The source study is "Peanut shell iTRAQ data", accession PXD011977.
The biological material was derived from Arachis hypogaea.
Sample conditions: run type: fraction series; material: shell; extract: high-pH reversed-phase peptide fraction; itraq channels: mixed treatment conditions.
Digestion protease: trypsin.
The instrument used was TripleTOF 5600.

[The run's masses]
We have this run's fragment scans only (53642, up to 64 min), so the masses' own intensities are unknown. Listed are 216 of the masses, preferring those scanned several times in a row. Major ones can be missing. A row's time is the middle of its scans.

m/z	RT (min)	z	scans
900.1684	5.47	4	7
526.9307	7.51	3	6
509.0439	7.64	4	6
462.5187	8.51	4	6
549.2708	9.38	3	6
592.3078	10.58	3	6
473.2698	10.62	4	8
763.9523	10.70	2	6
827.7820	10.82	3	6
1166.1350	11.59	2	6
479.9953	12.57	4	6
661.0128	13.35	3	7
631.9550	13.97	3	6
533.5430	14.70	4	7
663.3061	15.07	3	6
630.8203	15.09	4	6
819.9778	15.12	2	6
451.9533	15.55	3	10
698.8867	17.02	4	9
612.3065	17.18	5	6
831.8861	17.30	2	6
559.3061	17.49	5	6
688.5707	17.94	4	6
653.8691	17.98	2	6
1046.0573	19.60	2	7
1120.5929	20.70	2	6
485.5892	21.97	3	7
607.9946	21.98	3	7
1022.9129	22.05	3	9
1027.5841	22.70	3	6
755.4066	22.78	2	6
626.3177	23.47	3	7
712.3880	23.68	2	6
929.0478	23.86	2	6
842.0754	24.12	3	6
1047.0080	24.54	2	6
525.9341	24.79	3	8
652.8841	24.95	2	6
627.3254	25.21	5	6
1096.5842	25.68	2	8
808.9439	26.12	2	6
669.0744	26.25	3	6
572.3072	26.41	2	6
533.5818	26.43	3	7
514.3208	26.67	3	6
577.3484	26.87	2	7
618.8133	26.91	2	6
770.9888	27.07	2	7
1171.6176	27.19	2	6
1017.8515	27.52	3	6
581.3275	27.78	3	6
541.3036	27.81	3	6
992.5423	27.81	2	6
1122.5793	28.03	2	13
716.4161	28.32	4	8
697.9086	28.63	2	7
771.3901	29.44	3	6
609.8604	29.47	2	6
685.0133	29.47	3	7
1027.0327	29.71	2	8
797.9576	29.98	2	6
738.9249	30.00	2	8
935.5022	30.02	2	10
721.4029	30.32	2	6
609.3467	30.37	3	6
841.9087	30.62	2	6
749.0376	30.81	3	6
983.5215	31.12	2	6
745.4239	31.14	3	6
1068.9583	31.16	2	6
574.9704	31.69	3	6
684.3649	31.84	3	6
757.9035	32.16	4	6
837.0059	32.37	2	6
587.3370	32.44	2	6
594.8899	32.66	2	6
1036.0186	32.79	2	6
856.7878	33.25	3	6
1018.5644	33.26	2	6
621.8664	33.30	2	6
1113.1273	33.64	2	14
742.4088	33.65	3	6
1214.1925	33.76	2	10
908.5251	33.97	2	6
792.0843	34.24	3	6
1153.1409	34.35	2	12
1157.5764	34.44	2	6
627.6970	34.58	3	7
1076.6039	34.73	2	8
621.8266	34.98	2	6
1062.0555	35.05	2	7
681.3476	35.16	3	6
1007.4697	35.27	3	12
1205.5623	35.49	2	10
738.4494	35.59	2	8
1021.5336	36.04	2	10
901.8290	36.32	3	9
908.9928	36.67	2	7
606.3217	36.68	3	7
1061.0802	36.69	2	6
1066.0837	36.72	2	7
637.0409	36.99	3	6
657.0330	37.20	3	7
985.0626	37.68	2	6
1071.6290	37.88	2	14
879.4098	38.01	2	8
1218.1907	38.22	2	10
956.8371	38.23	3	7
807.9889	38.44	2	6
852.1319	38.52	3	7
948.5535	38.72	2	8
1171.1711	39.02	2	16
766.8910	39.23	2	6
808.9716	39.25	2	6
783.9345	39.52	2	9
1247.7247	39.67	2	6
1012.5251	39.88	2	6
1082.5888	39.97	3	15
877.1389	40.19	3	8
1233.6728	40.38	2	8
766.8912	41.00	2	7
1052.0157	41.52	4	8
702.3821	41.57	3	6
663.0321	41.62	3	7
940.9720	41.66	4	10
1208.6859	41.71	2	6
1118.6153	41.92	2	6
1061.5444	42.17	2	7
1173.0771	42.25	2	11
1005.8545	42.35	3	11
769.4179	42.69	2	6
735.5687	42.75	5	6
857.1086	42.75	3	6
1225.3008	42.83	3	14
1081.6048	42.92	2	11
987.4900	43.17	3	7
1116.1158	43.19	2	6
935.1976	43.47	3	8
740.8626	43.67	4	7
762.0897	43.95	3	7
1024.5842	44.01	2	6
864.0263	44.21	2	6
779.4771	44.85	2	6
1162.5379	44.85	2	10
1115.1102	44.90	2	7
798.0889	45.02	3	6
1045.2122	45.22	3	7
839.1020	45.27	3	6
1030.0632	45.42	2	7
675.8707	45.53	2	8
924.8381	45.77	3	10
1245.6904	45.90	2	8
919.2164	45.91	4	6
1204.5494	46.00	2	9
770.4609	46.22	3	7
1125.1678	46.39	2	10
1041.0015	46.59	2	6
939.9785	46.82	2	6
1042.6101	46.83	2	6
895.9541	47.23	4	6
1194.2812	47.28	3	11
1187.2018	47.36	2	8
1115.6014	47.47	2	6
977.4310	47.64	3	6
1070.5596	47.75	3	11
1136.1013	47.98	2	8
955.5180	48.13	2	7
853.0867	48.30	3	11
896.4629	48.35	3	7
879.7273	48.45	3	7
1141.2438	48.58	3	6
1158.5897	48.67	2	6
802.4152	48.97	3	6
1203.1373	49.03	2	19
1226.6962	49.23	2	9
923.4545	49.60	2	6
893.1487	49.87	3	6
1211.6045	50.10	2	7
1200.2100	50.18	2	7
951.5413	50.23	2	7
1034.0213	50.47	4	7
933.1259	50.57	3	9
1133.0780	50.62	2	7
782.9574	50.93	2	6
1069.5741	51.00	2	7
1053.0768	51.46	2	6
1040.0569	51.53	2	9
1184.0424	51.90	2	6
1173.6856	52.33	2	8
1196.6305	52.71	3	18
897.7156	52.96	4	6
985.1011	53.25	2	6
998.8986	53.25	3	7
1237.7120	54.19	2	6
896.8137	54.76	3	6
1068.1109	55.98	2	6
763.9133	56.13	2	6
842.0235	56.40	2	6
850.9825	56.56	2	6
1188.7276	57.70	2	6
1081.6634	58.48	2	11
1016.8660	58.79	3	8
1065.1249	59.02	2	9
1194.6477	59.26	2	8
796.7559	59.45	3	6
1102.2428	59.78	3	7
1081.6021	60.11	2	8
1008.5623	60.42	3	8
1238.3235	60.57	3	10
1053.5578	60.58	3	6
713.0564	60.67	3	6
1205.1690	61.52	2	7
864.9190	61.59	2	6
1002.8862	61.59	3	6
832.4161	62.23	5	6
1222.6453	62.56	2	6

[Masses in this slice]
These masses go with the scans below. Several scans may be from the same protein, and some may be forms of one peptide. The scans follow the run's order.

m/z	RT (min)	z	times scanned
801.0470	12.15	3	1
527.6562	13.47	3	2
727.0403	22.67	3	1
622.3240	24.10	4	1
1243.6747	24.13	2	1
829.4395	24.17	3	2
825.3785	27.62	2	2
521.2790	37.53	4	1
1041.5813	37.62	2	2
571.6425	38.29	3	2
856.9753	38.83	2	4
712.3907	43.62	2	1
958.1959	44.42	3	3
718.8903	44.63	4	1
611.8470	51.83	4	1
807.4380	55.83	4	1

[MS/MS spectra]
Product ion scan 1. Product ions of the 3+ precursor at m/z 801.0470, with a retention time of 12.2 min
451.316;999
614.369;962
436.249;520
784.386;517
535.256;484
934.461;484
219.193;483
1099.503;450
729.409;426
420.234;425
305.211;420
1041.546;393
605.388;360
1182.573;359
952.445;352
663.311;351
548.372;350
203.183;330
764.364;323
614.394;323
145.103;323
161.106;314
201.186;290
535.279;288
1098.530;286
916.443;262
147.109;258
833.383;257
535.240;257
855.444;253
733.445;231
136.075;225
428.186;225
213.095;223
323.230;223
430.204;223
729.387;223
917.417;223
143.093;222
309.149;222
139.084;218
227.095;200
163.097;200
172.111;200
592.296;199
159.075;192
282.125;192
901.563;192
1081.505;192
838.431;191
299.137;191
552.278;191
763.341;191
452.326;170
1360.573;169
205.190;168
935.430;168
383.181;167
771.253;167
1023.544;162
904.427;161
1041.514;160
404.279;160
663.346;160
Putative peptide: (itraq8)-DDQTSTFTC(cam)PGGTN(deam)YK(itraq8)
Match confidence: 98%
From: Thaumatin-like protein (Ahy_A02g009890, A0A445EIQ1)
What each peak is: {"immonium Y": 136.075, "cleaved tag": 305.211, "b1": 420.234, "y1": 451.316, "b2": 535.256, "y8-18^2+": 592.296, "y2": 614.369, "b3": 663.311, "y3": 729.409, "b4": 764.364, "b5-18": 833.383, "b6-17": 935.430, "b6": 952.445, "y7-18": 1023.544, "y7": 1041.546, "b7-18": 1081.505, "b7": 1099.503, "b8-18": 1182.573, "b9": 1360.573}

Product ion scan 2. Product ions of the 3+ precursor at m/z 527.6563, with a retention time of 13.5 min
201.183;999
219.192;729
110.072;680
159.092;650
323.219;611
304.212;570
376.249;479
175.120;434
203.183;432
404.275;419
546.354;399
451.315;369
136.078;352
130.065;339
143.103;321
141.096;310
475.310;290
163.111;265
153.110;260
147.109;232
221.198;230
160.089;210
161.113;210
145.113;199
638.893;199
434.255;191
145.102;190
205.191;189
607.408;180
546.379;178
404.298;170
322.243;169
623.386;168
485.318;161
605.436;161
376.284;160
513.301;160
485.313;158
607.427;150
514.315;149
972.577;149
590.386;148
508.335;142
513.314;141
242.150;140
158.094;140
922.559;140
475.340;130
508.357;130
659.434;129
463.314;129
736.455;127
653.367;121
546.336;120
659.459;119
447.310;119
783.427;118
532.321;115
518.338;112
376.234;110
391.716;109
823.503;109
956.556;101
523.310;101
Putative peptide: (itraq8)-VAAIVTDK(itraq8)R
Match confidence: 99%
From: Aldose 1-epimerase (Ahy_B10g105459, A0A444X861)
What each peak is: {"y1-17": 158.094, "y1": 175.120, "y2^2+": 304.212, "a1": 376.284, "b1": 404.275, "b2": 475.310, "b3": 546.354, "y2-17": 590.386, "y2": 607.427, "b4": 659.434, "y4": 823.503, "y5": 922.559, "b7-18": 956.556}

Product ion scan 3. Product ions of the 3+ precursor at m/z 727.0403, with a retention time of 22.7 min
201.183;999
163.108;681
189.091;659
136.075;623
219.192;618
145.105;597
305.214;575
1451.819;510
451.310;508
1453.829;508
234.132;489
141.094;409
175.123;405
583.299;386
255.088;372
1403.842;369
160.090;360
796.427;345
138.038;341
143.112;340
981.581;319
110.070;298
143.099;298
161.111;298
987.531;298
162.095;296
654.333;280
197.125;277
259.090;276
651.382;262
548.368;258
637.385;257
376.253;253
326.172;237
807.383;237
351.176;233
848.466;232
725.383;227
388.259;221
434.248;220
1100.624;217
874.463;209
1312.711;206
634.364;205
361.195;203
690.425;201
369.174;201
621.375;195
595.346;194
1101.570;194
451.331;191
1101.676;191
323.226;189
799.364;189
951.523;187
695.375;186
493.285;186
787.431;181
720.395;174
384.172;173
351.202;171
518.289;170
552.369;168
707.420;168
Putative peptide: unknown

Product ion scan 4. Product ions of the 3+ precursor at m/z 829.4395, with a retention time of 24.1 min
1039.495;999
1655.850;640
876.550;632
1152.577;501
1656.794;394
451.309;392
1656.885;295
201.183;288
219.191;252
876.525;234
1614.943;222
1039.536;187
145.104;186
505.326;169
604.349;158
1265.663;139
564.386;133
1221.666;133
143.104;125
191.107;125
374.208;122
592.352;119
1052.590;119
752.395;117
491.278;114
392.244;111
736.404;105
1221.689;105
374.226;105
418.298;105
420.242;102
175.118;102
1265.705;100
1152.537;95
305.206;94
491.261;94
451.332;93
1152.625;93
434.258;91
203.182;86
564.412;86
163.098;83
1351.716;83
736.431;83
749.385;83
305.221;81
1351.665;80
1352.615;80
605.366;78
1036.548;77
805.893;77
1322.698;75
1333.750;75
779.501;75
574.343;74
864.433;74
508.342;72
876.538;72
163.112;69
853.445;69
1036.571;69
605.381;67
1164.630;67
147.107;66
Putative peptide: (itraq8)-SISC(cam)TADIIGQC(cam)PSQLK(itraq8)
Match confidence: 99%
From: Thaumatin-like protein (Ahy_A02g009890, A0A445EIQ1)
What each peak is: {"b1": 392.244, "b2": 505.326, "y2": 564.412, "b3-18": 574.343, "b3": 592.352, "b4": 752.395, "y4": 779.501, "b5": 853.445, "y5": 876.550, "y6": 1036.571, "b7": 1039.495, "y16-17^2+": 1039.536, "b8": 1152.577, "y7": 1164.630, "y8": 1221.666, "b9": 1265.663, "b10": 1322.698}

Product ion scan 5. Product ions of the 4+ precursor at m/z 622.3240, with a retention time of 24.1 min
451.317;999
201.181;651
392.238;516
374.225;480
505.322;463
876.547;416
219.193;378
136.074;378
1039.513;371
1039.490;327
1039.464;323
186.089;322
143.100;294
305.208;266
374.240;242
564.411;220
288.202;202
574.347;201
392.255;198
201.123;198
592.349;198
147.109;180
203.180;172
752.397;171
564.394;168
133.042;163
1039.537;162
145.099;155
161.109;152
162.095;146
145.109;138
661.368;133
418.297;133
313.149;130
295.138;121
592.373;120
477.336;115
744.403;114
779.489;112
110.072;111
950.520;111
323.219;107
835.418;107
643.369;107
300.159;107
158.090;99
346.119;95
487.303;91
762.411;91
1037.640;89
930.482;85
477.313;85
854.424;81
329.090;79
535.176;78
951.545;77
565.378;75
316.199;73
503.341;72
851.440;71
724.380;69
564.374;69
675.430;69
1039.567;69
Same neutral mass as scan 4, in a different charge state and at about the same time. The peaks in common include that scan's b1, b2, b4, b7, y4 and y5.
Putative peptide: (itraq8)-SISC(cam)TADIIGQC(cam)PSQLK(itraq8)
Match confidence: 99%
From: Thaumatin-like protein (Ahy_A02g009890, A0A445EIQ1)
What each peak is: {"immonium C(cam)": 133.042, "int(PSQ-18)": 295.138, "int(PSQ)": 313.149, "int(GQC(cam))": 346.119, "b1": 392.238, "y1": 451.317, "a2": 477.336, "b2": 505.322, "a3": 564.374, "y2": 564.394, "b3-18": 574.347, "y3-17": 675.430, "b4": 752.397, "y4": 779.489, "b5-18": 835.418, "y5": 876.547, "b7": 1039.513, "y16-17^2+": 1039.537}

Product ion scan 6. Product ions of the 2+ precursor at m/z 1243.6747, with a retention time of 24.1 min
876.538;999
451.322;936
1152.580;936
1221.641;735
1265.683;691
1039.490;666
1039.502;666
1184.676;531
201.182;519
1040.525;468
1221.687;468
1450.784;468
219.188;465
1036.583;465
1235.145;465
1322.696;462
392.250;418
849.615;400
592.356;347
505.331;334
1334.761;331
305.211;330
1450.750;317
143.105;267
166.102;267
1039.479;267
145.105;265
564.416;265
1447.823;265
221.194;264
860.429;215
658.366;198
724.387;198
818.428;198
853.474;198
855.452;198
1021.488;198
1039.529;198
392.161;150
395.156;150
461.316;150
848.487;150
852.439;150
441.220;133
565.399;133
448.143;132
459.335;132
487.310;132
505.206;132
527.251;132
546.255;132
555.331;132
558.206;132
Same neutral mass as scan 4, in a different charge state and at about the same time. Recurring here: that scan's b3, b7, b8, b9, b10, y5, y6 and y8.
Putative peptide: (itraq8)-SISC(cam)TADIIGQC(cam)PSQLK(itraq8)
Match confidence: 99%
From: Thaumatin-like protein (Ahy_A02g009890, A0A445EIQ1)
What each peak is: {"cleaved tag": 305.211, "b1": 392.250, "y1": 451.322, "b2-18": 487.310, "b2": 505.331, "b3": 592.356, "y5": 876.538, "b7-18": 1021.488, "y6": 1036.583, "b7": 1039.502, "y16-17^2+": 1039.529, "b8": 1152.580, "y8": 1221.641, "precursor-17^2+": 1235.145, "b9": 1265.683, "b10": 1322.696, "y9": 1334.761, "y10": 1447.823, "b11": 1450.750}

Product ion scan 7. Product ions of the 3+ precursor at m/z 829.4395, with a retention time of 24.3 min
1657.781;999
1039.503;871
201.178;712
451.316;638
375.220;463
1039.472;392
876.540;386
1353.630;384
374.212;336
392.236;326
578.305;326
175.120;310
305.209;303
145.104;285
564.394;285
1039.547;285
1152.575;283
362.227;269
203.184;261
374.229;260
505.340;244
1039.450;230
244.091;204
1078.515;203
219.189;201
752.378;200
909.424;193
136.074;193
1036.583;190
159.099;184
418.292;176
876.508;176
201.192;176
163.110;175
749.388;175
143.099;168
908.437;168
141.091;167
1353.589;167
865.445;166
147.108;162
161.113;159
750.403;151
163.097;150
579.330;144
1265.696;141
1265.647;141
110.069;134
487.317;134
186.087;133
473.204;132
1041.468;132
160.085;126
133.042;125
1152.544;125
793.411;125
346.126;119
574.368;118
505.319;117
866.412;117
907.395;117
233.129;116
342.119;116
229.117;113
The same precursor as scan 4 and at about the same time. Shared peaks include scan 4's b1, b2, b4, b7, b8, b9, y5 and y6.
Putative peptide: (itraq8)-SISC(cam)TADIIGQC(cam)PSQLK(itraq8)
Match confidence: 99%
From: Thaumatin-like protein (Ahy_A02g009890, A0A445EIQ1)
What each peak is: {"immonium C(cam)": 133.042, "cleaved tag": 305.209, "b1": 392.236, "y1": 451.316, "b2-18": 487.317, "b2": 505.319, "y2": 564.394, "b4": 752.378, "y5": 876.540, "y6": 1036.583, "b7": 1039.503, "y16-17^2+": 1039.547, "b8": 1152.575, "b9": 1265.647}

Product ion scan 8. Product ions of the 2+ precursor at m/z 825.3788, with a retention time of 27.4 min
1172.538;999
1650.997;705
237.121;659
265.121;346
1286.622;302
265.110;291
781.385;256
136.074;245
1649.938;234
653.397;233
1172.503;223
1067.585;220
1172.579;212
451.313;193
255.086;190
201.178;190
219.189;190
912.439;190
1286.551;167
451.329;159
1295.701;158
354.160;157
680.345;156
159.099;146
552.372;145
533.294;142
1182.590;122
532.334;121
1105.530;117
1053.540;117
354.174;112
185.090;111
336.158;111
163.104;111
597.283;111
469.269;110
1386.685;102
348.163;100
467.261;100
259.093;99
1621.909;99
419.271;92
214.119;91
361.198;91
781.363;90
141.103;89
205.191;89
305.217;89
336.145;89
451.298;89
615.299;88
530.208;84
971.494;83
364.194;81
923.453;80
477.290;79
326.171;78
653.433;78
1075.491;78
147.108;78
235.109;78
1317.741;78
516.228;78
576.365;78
Putative peptide: TYVNPYMTFTEAGR
Match confidence: 99%
From: Protein transport protein Sec24-like (Ahy_B06g080897, A0A444YJC7)
What each peak is: {"immonium Y": 136.074, "a2": 237.121, "b2": 265.121, "b3": 364.194, "y6": 680.345, "y7": 781.385, "y8": 912.439, "y9": 1075.491, "y10": 1172.538}

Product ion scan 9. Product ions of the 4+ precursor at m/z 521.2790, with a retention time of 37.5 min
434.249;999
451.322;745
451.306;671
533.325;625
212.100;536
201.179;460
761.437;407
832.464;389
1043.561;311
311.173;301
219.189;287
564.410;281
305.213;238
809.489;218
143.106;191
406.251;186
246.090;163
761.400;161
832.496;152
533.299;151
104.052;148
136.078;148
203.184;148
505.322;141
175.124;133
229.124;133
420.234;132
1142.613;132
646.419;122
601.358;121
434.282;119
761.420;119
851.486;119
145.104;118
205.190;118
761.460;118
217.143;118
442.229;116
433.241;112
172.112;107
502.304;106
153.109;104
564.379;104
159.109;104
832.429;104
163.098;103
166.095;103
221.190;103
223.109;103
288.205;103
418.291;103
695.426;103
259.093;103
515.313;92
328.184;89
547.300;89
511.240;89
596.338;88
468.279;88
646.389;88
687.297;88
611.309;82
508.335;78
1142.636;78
Putative peptide: (itraq8)-EVLDAPNVMNMIK(itraq8)
Match confidence: 99%
From: Protein pelota homolog (Ahy_A09g043953, A0A445BJB4)
What each peak is: {"immonium M": 104.052, "cleaved tag": 305.213, "int(PNV)": 311.173, "b1": 434.249, "y1": 451.322, "a2": 505.322, "b2-18": 515.313, "b2": 533.325, "y2": 564.410, "b3": 646.419, "int(PNVMNM)": 687.297, "b4": 761.437, "y4": 809.489, "b5": 832.464, "b7": 1043.561, "b8": 1142.636}

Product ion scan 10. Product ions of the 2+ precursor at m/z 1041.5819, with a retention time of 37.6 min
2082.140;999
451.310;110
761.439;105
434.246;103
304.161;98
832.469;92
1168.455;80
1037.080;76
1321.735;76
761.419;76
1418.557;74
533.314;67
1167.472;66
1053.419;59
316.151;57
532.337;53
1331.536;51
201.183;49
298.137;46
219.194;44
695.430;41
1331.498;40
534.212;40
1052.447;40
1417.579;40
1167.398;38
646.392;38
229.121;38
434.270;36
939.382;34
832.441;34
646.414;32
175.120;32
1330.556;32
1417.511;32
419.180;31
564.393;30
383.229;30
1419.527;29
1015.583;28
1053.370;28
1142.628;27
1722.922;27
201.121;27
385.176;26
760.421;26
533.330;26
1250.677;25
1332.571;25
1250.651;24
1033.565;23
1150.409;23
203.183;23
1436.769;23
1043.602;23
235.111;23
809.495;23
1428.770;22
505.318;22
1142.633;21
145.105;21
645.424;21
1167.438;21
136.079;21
The same neutral mass as scan 9, in a different charge state and at about the same time. Recurring here: that scan's b2, b3, b4, b5, b8, y1 and y4.
Putative peptide: (itraq8)-EVLDAPNVMNMIK(itraq8)
Match confidence: 99%
From: Protein pelota homolog (Ahy_A09g043953, A0A445BJB4)
What each peak is: {"y1": 451.310, "b2": 533.330, "y2": 564.393, "b3": 646.414, "y3": 695.430, "b4": 761.439, "y4": 809.495, "b5": 832.469, "b8": 1142.633, "y8": 1250.677, "y9": 1321.735, "y10": 1436.769}

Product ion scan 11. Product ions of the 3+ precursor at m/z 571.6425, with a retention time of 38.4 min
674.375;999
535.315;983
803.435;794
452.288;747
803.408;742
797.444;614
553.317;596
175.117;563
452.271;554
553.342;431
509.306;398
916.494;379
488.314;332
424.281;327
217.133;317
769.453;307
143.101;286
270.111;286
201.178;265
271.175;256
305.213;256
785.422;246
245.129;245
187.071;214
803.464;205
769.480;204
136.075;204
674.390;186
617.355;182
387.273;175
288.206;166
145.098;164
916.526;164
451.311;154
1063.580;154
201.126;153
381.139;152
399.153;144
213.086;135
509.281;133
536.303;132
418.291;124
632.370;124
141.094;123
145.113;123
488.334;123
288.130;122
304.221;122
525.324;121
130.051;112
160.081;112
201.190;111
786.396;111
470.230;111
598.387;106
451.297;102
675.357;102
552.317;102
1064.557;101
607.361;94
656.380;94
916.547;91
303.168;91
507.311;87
Putative peptide: (itraq8)-FTPFIEGETVIR
Match confidence: 99%
From: Uncharacterized protein (Ahy_A01g004182, A0A445EVJ7)
What each peak is: {"y1": 175.117, "y2-17": 271.175, "y2": 288.206, "cleaved tag": 305.213, "y3": 387.273, "a1": 424.281, "b1": 452.288, "y4": 488.314, "a2": 525.324, "b2-18": 535.315, "y5": 617.355, "b3-18": 632.370, "y6-18": 656.380, "y6": 674.390, "a4": 769.453, "y7-18": 785.422, "y7-17": 786.396, "b4": 797.444, "y7": 803.435, "y8": 916.494, "y9": 1063.580}

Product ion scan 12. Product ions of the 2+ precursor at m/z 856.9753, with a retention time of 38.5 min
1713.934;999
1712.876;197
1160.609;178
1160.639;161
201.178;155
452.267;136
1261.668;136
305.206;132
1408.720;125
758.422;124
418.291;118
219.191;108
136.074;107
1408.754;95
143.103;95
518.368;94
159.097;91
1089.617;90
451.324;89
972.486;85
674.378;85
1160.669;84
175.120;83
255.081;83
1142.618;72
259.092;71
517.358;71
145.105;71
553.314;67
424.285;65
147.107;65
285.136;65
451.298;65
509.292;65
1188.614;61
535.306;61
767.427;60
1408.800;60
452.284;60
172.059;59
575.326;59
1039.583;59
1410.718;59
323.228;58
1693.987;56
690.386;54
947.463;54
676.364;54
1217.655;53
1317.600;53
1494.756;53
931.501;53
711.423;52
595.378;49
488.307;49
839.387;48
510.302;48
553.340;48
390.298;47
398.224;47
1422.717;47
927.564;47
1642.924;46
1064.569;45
Putative peptide: (itraq8)-FTPFIEGETVIR
Match confidence: 90%
From: Uncharacterized protein (Ahy_A01g004182, A0A445EVJ7)
What each peak is: {"y1": 175.120, "a1": 424.285, "b1": 452.284, "b6": 1039.583, "y10-18": 1142.618, "y10": 1160.639}

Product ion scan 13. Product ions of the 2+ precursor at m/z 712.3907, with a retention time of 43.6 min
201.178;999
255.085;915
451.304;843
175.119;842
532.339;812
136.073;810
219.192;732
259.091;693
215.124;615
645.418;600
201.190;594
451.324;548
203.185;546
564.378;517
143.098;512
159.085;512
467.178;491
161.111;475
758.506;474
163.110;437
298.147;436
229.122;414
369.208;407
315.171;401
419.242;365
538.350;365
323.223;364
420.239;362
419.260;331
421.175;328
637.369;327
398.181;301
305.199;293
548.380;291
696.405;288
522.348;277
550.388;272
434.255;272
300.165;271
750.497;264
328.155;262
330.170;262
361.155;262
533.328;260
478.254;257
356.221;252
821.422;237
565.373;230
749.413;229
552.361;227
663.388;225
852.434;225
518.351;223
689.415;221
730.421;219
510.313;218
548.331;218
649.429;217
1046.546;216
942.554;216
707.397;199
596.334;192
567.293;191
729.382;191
Putative peptide: unassigned

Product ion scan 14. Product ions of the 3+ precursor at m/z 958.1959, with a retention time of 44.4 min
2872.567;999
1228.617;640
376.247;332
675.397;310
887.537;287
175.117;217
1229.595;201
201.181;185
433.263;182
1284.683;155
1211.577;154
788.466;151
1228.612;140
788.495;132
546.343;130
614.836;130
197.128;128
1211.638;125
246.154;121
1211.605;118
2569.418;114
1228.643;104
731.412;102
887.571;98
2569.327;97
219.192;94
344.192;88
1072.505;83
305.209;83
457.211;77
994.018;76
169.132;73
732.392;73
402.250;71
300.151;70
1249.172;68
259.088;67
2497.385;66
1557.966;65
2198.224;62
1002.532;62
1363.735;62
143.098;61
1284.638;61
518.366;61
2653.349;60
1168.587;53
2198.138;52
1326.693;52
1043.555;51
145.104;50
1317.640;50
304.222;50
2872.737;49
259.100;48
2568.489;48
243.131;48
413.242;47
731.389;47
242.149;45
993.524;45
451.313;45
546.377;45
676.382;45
Putative peptide: (itraq8)-AGIEIVPVFISVDPERDTVEQVR
Match confidence: 90%
From: Thioredoxin domain-containing protein (Ahy_A04g019121, A0A445DFB3)
What each peak is: {"y1": 175.117, "b1": 376.247, "y3": 402.250, "int(GIEI)": 413.242, "b2": 433.263, "a3": 518.366, "b4": 675.397, "y6": 731.412, "b5": 788.495, "b6": 887.537, "y17^2+": 993.524, "y17^2+ iso1": 994.018, "y8": 1002.532, "y10-17": 1211.605, "y21-18^2+": 1211.638, "y10": 1228.617, "y22^2+": 1249.172, "y19": 2198.224, "precursor": 2872.567}

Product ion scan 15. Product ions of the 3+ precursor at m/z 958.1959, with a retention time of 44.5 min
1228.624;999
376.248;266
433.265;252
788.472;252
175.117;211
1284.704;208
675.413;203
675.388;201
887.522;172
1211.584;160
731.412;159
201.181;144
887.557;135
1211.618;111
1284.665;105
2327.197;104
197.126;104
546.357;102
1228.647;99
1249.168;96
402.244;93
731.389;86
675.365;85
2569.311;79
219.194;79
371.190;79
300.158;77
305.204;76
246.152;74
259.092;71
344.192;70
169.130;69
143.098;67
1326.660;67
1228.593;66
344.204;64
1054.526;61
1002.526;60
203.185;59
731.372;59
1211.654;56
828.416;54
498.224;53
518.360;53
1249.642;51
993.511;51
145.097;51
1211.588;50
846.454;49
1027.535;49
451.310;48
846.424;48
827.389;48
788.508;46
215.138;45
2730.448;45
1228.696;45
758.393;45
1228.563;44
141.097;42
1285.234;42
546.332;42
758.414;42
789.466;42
Same precursor as scan 14 and at about the same time. Shared peaks include scan 14's b6, y1, y3, y6, y8, y10, y17^2+ and y22^2+.
Putative peptide: (itraq8)-AGIEIVPVFISVDPERDTVEQVR
Match confidence: 99%
From: Thioredoxin domain-containing protein (Ahy_A04g019121, A0A445DFB3)
What each peak is: {"y1": 175.117, "int(VP)": 197.126, "int(PVF)": 344.192, "b1": 376.248, "y3": 402.244, "b2": 433.265, "int(DPER)": 498.224, "a3": 518.360, "b3": 546.357, "b4": 675.388, "y6": 731.412, "b5": 788.472, "y7-18": 828.416, "y7": 846.424, "b6": 887.557, "y17^2+": 993.511, "y8": 1002.526, "y10-17": 1211.588, "y21-18^2+": 1211.654, "y10": 1228.624, "y22^2+": 1249.168, "y20": 2327.197}

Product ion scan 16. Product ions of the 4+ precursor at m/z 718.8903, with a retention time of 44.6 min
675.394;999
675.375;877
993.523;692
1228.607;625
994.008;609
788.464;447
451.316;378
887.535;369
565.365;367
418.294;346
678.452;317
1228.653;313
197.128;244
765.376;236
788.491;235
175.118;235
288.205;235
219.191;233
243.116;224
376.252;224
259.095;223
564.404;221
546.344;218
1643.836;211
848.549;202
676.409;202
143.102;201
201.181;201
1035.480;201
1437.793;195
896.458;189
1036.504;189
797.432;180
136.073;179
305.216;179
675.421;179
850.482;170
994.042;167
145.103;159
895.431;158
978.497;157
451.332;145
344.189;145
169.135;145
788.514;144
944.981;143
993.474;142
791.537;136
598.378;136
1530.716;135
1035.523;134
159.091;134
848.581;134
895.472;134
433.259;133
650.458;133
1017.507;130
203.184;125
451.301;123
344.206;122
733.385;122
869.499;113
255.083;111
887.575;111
The same neutral mass as scan 14, in a different charge state and at about the same time. The peaks in common include scan 14's b1, b4, b5, b6, y1, y10 and y17^2+.
Putative peptide: (itraq8)-AGIEIVPVFISVDPERDTVEQVR
Match confidence: 90%
From: Thioredoxin domain-containing protein (Ahy_A04g019121, A0A445DFB3)
What each peak is: {"y1": 175.118, "b1": 376.252, "b3": 546.344, "b4": 675.394, "y19^3+": 733.385, "y13^2+": 765.376, "b5": 788.491, "b6": 887.535, "y15^2+": 895.472, "y16^2+": 944.981, "y17^2+": 993.523, "y10": 1228.607}

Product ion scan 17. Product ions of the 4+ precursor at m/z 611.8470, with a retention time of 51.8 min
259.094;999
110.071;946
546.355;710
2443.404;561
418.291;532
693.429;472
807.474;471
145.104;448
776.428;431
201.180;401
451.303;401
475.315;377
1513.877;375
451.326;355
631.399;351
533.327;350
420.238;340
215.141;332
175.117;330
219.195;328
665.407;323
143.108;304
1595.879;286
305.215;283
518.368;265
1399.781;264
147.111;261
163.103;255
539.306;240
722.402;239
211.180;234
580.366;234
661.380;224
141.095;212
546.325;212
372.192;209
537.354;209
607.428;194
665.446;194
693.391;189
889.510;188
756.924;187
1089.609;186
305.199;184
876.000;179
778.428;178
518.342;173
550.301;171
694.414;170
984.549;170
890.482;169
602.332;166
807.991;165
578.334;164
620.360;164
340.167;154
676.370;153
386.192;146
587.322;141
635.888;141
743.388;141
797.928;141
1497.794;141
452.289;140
Putative peptide: (itraq8)-IGAFHTLELELQRPFVLR at M+1
Match confidence: 99%
From: Protein pelota homolog (Ahy_A09g043953, A0A445BJB4)
What each peak is: {"immonium H": 110.071, "y1": 175.117, "b1": 418.291, "b2": 475.315, "a3": 518.368, "b3": 546.355, "b8-18^2+": 578.334, "b8^2+": 587.322, "y5": 631.399, "y10^2+": 635.888, "b4": 693.429, "y13^2+": 807.474, "y14^2+": 876.000, "y11": 1399.781, "precursor": 2443.404}

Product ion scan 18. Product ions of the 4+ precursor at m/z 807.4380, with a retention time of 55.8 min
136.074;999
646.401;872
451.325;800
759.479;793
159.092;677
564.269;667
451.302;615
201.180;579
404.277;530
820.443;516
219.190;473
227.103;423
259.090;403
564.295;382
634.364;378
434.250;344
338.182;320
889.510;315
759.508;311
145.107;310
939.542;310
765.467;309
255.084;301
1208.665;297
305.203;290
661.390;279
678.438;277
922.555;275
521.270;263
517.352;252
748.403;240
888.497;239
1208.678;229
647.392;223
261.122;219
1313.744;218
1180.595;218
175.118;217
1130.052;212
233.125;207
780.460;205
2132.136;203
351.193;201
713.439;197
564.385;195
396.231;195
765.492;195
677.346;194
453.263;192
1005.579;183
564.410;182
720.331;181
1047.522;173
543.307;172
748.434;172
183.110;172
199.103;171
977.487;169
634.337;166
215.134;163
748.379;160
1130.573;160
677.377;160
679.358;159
Putative peptide: (itraq8)-VLELYTNAPGLQFYTGNYLSNLK(itraq8)
Match confidence: 90%
From: a variant or close relative of Aldose 1-epimerase (Ahy_B10g105459, A0A444X861)
What each peak is: {"immonium Y": 136.074, "b1": 404.277, "y1": 451.325, "b2": 517.352, "y2": 564.410, "b3": 646.401, "y3": 678.438, "y4-17": 748.434, "b4": 759.479, "y4": 765.467, "b5": 922.555, "b6-18": 1005.579, "b8": 1208.678, "y9": 1313.744}

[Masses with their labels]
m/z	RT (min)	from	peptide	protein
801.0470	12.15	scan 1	(itraq8)-DDQTSTFTC(cam)PGGTN(deam)YK(itraq8)	Thaumatin-like protein (A0A445EIQ1)
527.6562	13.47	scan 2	(itraq8)-VAAIVTDK(itraq8)R	Aldose 1-epimerase (A0A444X861)
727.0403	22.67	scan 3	no label	-
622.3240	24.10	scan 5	(itraq8)-SISC(cam)TADIIGQC(cam)PSQLK(itraq8)	Thaumatin-like protein (A0A445EIQ1)
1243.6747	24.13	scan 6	(itraq8)-SISC(cam)TADIIGQC(cam)PSQLK(itraq8)	Thaumatin-like protein (A0A445EIQ1)
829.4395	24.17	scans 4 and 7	(itraq8)-SISC(cam)TADIIGQC(cam)PSQLK(itraq8)	Thaumatin-like protein (A0A445EIQ1)
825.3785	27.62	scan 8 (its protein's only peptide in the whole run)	TYVNPYMTFTEAGR	Protein transport protein Sec24-like (A0A444YJC7) (rests on one peptide)
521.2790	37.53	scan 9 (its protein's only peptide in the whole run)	(itraq8)-EVLDAPNVMNMIK(itraq8)	Protein pelota homolog (A0A445BJB4) (rests on one peptide)
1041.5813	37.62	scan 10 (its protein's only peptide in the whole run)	(itraq8)-EVLDAPNVMNMIK(itraq8)	Protein pelota homolog (A0A445BJB4) (rests on one peptide)
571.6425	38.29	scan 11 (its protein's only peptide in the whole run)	(itraq8)-FTPFIEGETVIR	Uncharacterized protein (A0A445EVJ7) (rests on one peptide)
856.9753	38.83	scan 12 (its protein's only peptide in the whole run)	(itraq8)-FTPFIEGETVIR	Uncharacterized protein (A0A445EVJ7) (rests on one peptide)
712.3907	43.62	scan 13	no label	-
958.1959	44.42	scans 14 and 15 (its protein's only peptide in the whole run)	(itraq8)-AGIEIVPVFISVDPERDTVEQVR	Thioredoxin domain-containing protein (A0A445DFB3) (rests on one peptide)
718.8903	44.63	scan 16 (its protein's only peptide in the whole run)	(itraq8)-AGIEIVPVFISVDPERDTVEQVR	Thioredoxin domain-containing protein (A0A445DFB3) (rests on one peptide)
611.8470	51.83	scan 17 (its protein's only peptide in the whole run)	(itraq8)-IGAFHTLELELQRPFVLR at M+1	Protein pelota homolog (A0A445BJB4) (rests on one peptide)
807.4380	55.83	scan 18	(itraq8)-VLELYTNAPGLQFYTGNYLSNLK(itraq8)	a variant or close relative of Aldose 1-epimerase (A0A444X861)

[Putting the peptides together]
- Scans 1, 4, 5, 6 and 7: 2 peptides of Thaumatin-like protein (Ahy_A02g009890, A0A445EIQ1). These scans cover residues 144-160 and 206-221 of its 226 residues.
- Scans 2 and 18: 2 peptides of Aldose 1-epimerase (Ahy_B10g105459, A0A444X861) or of its close relatives.
- Scans 9, 10 and 17: 2 peptides of Protein pelota homolog (Ahy_A09g043953, A0A445BJB4). These scans cover residues 97-114 and 250-262 of its 387 residues.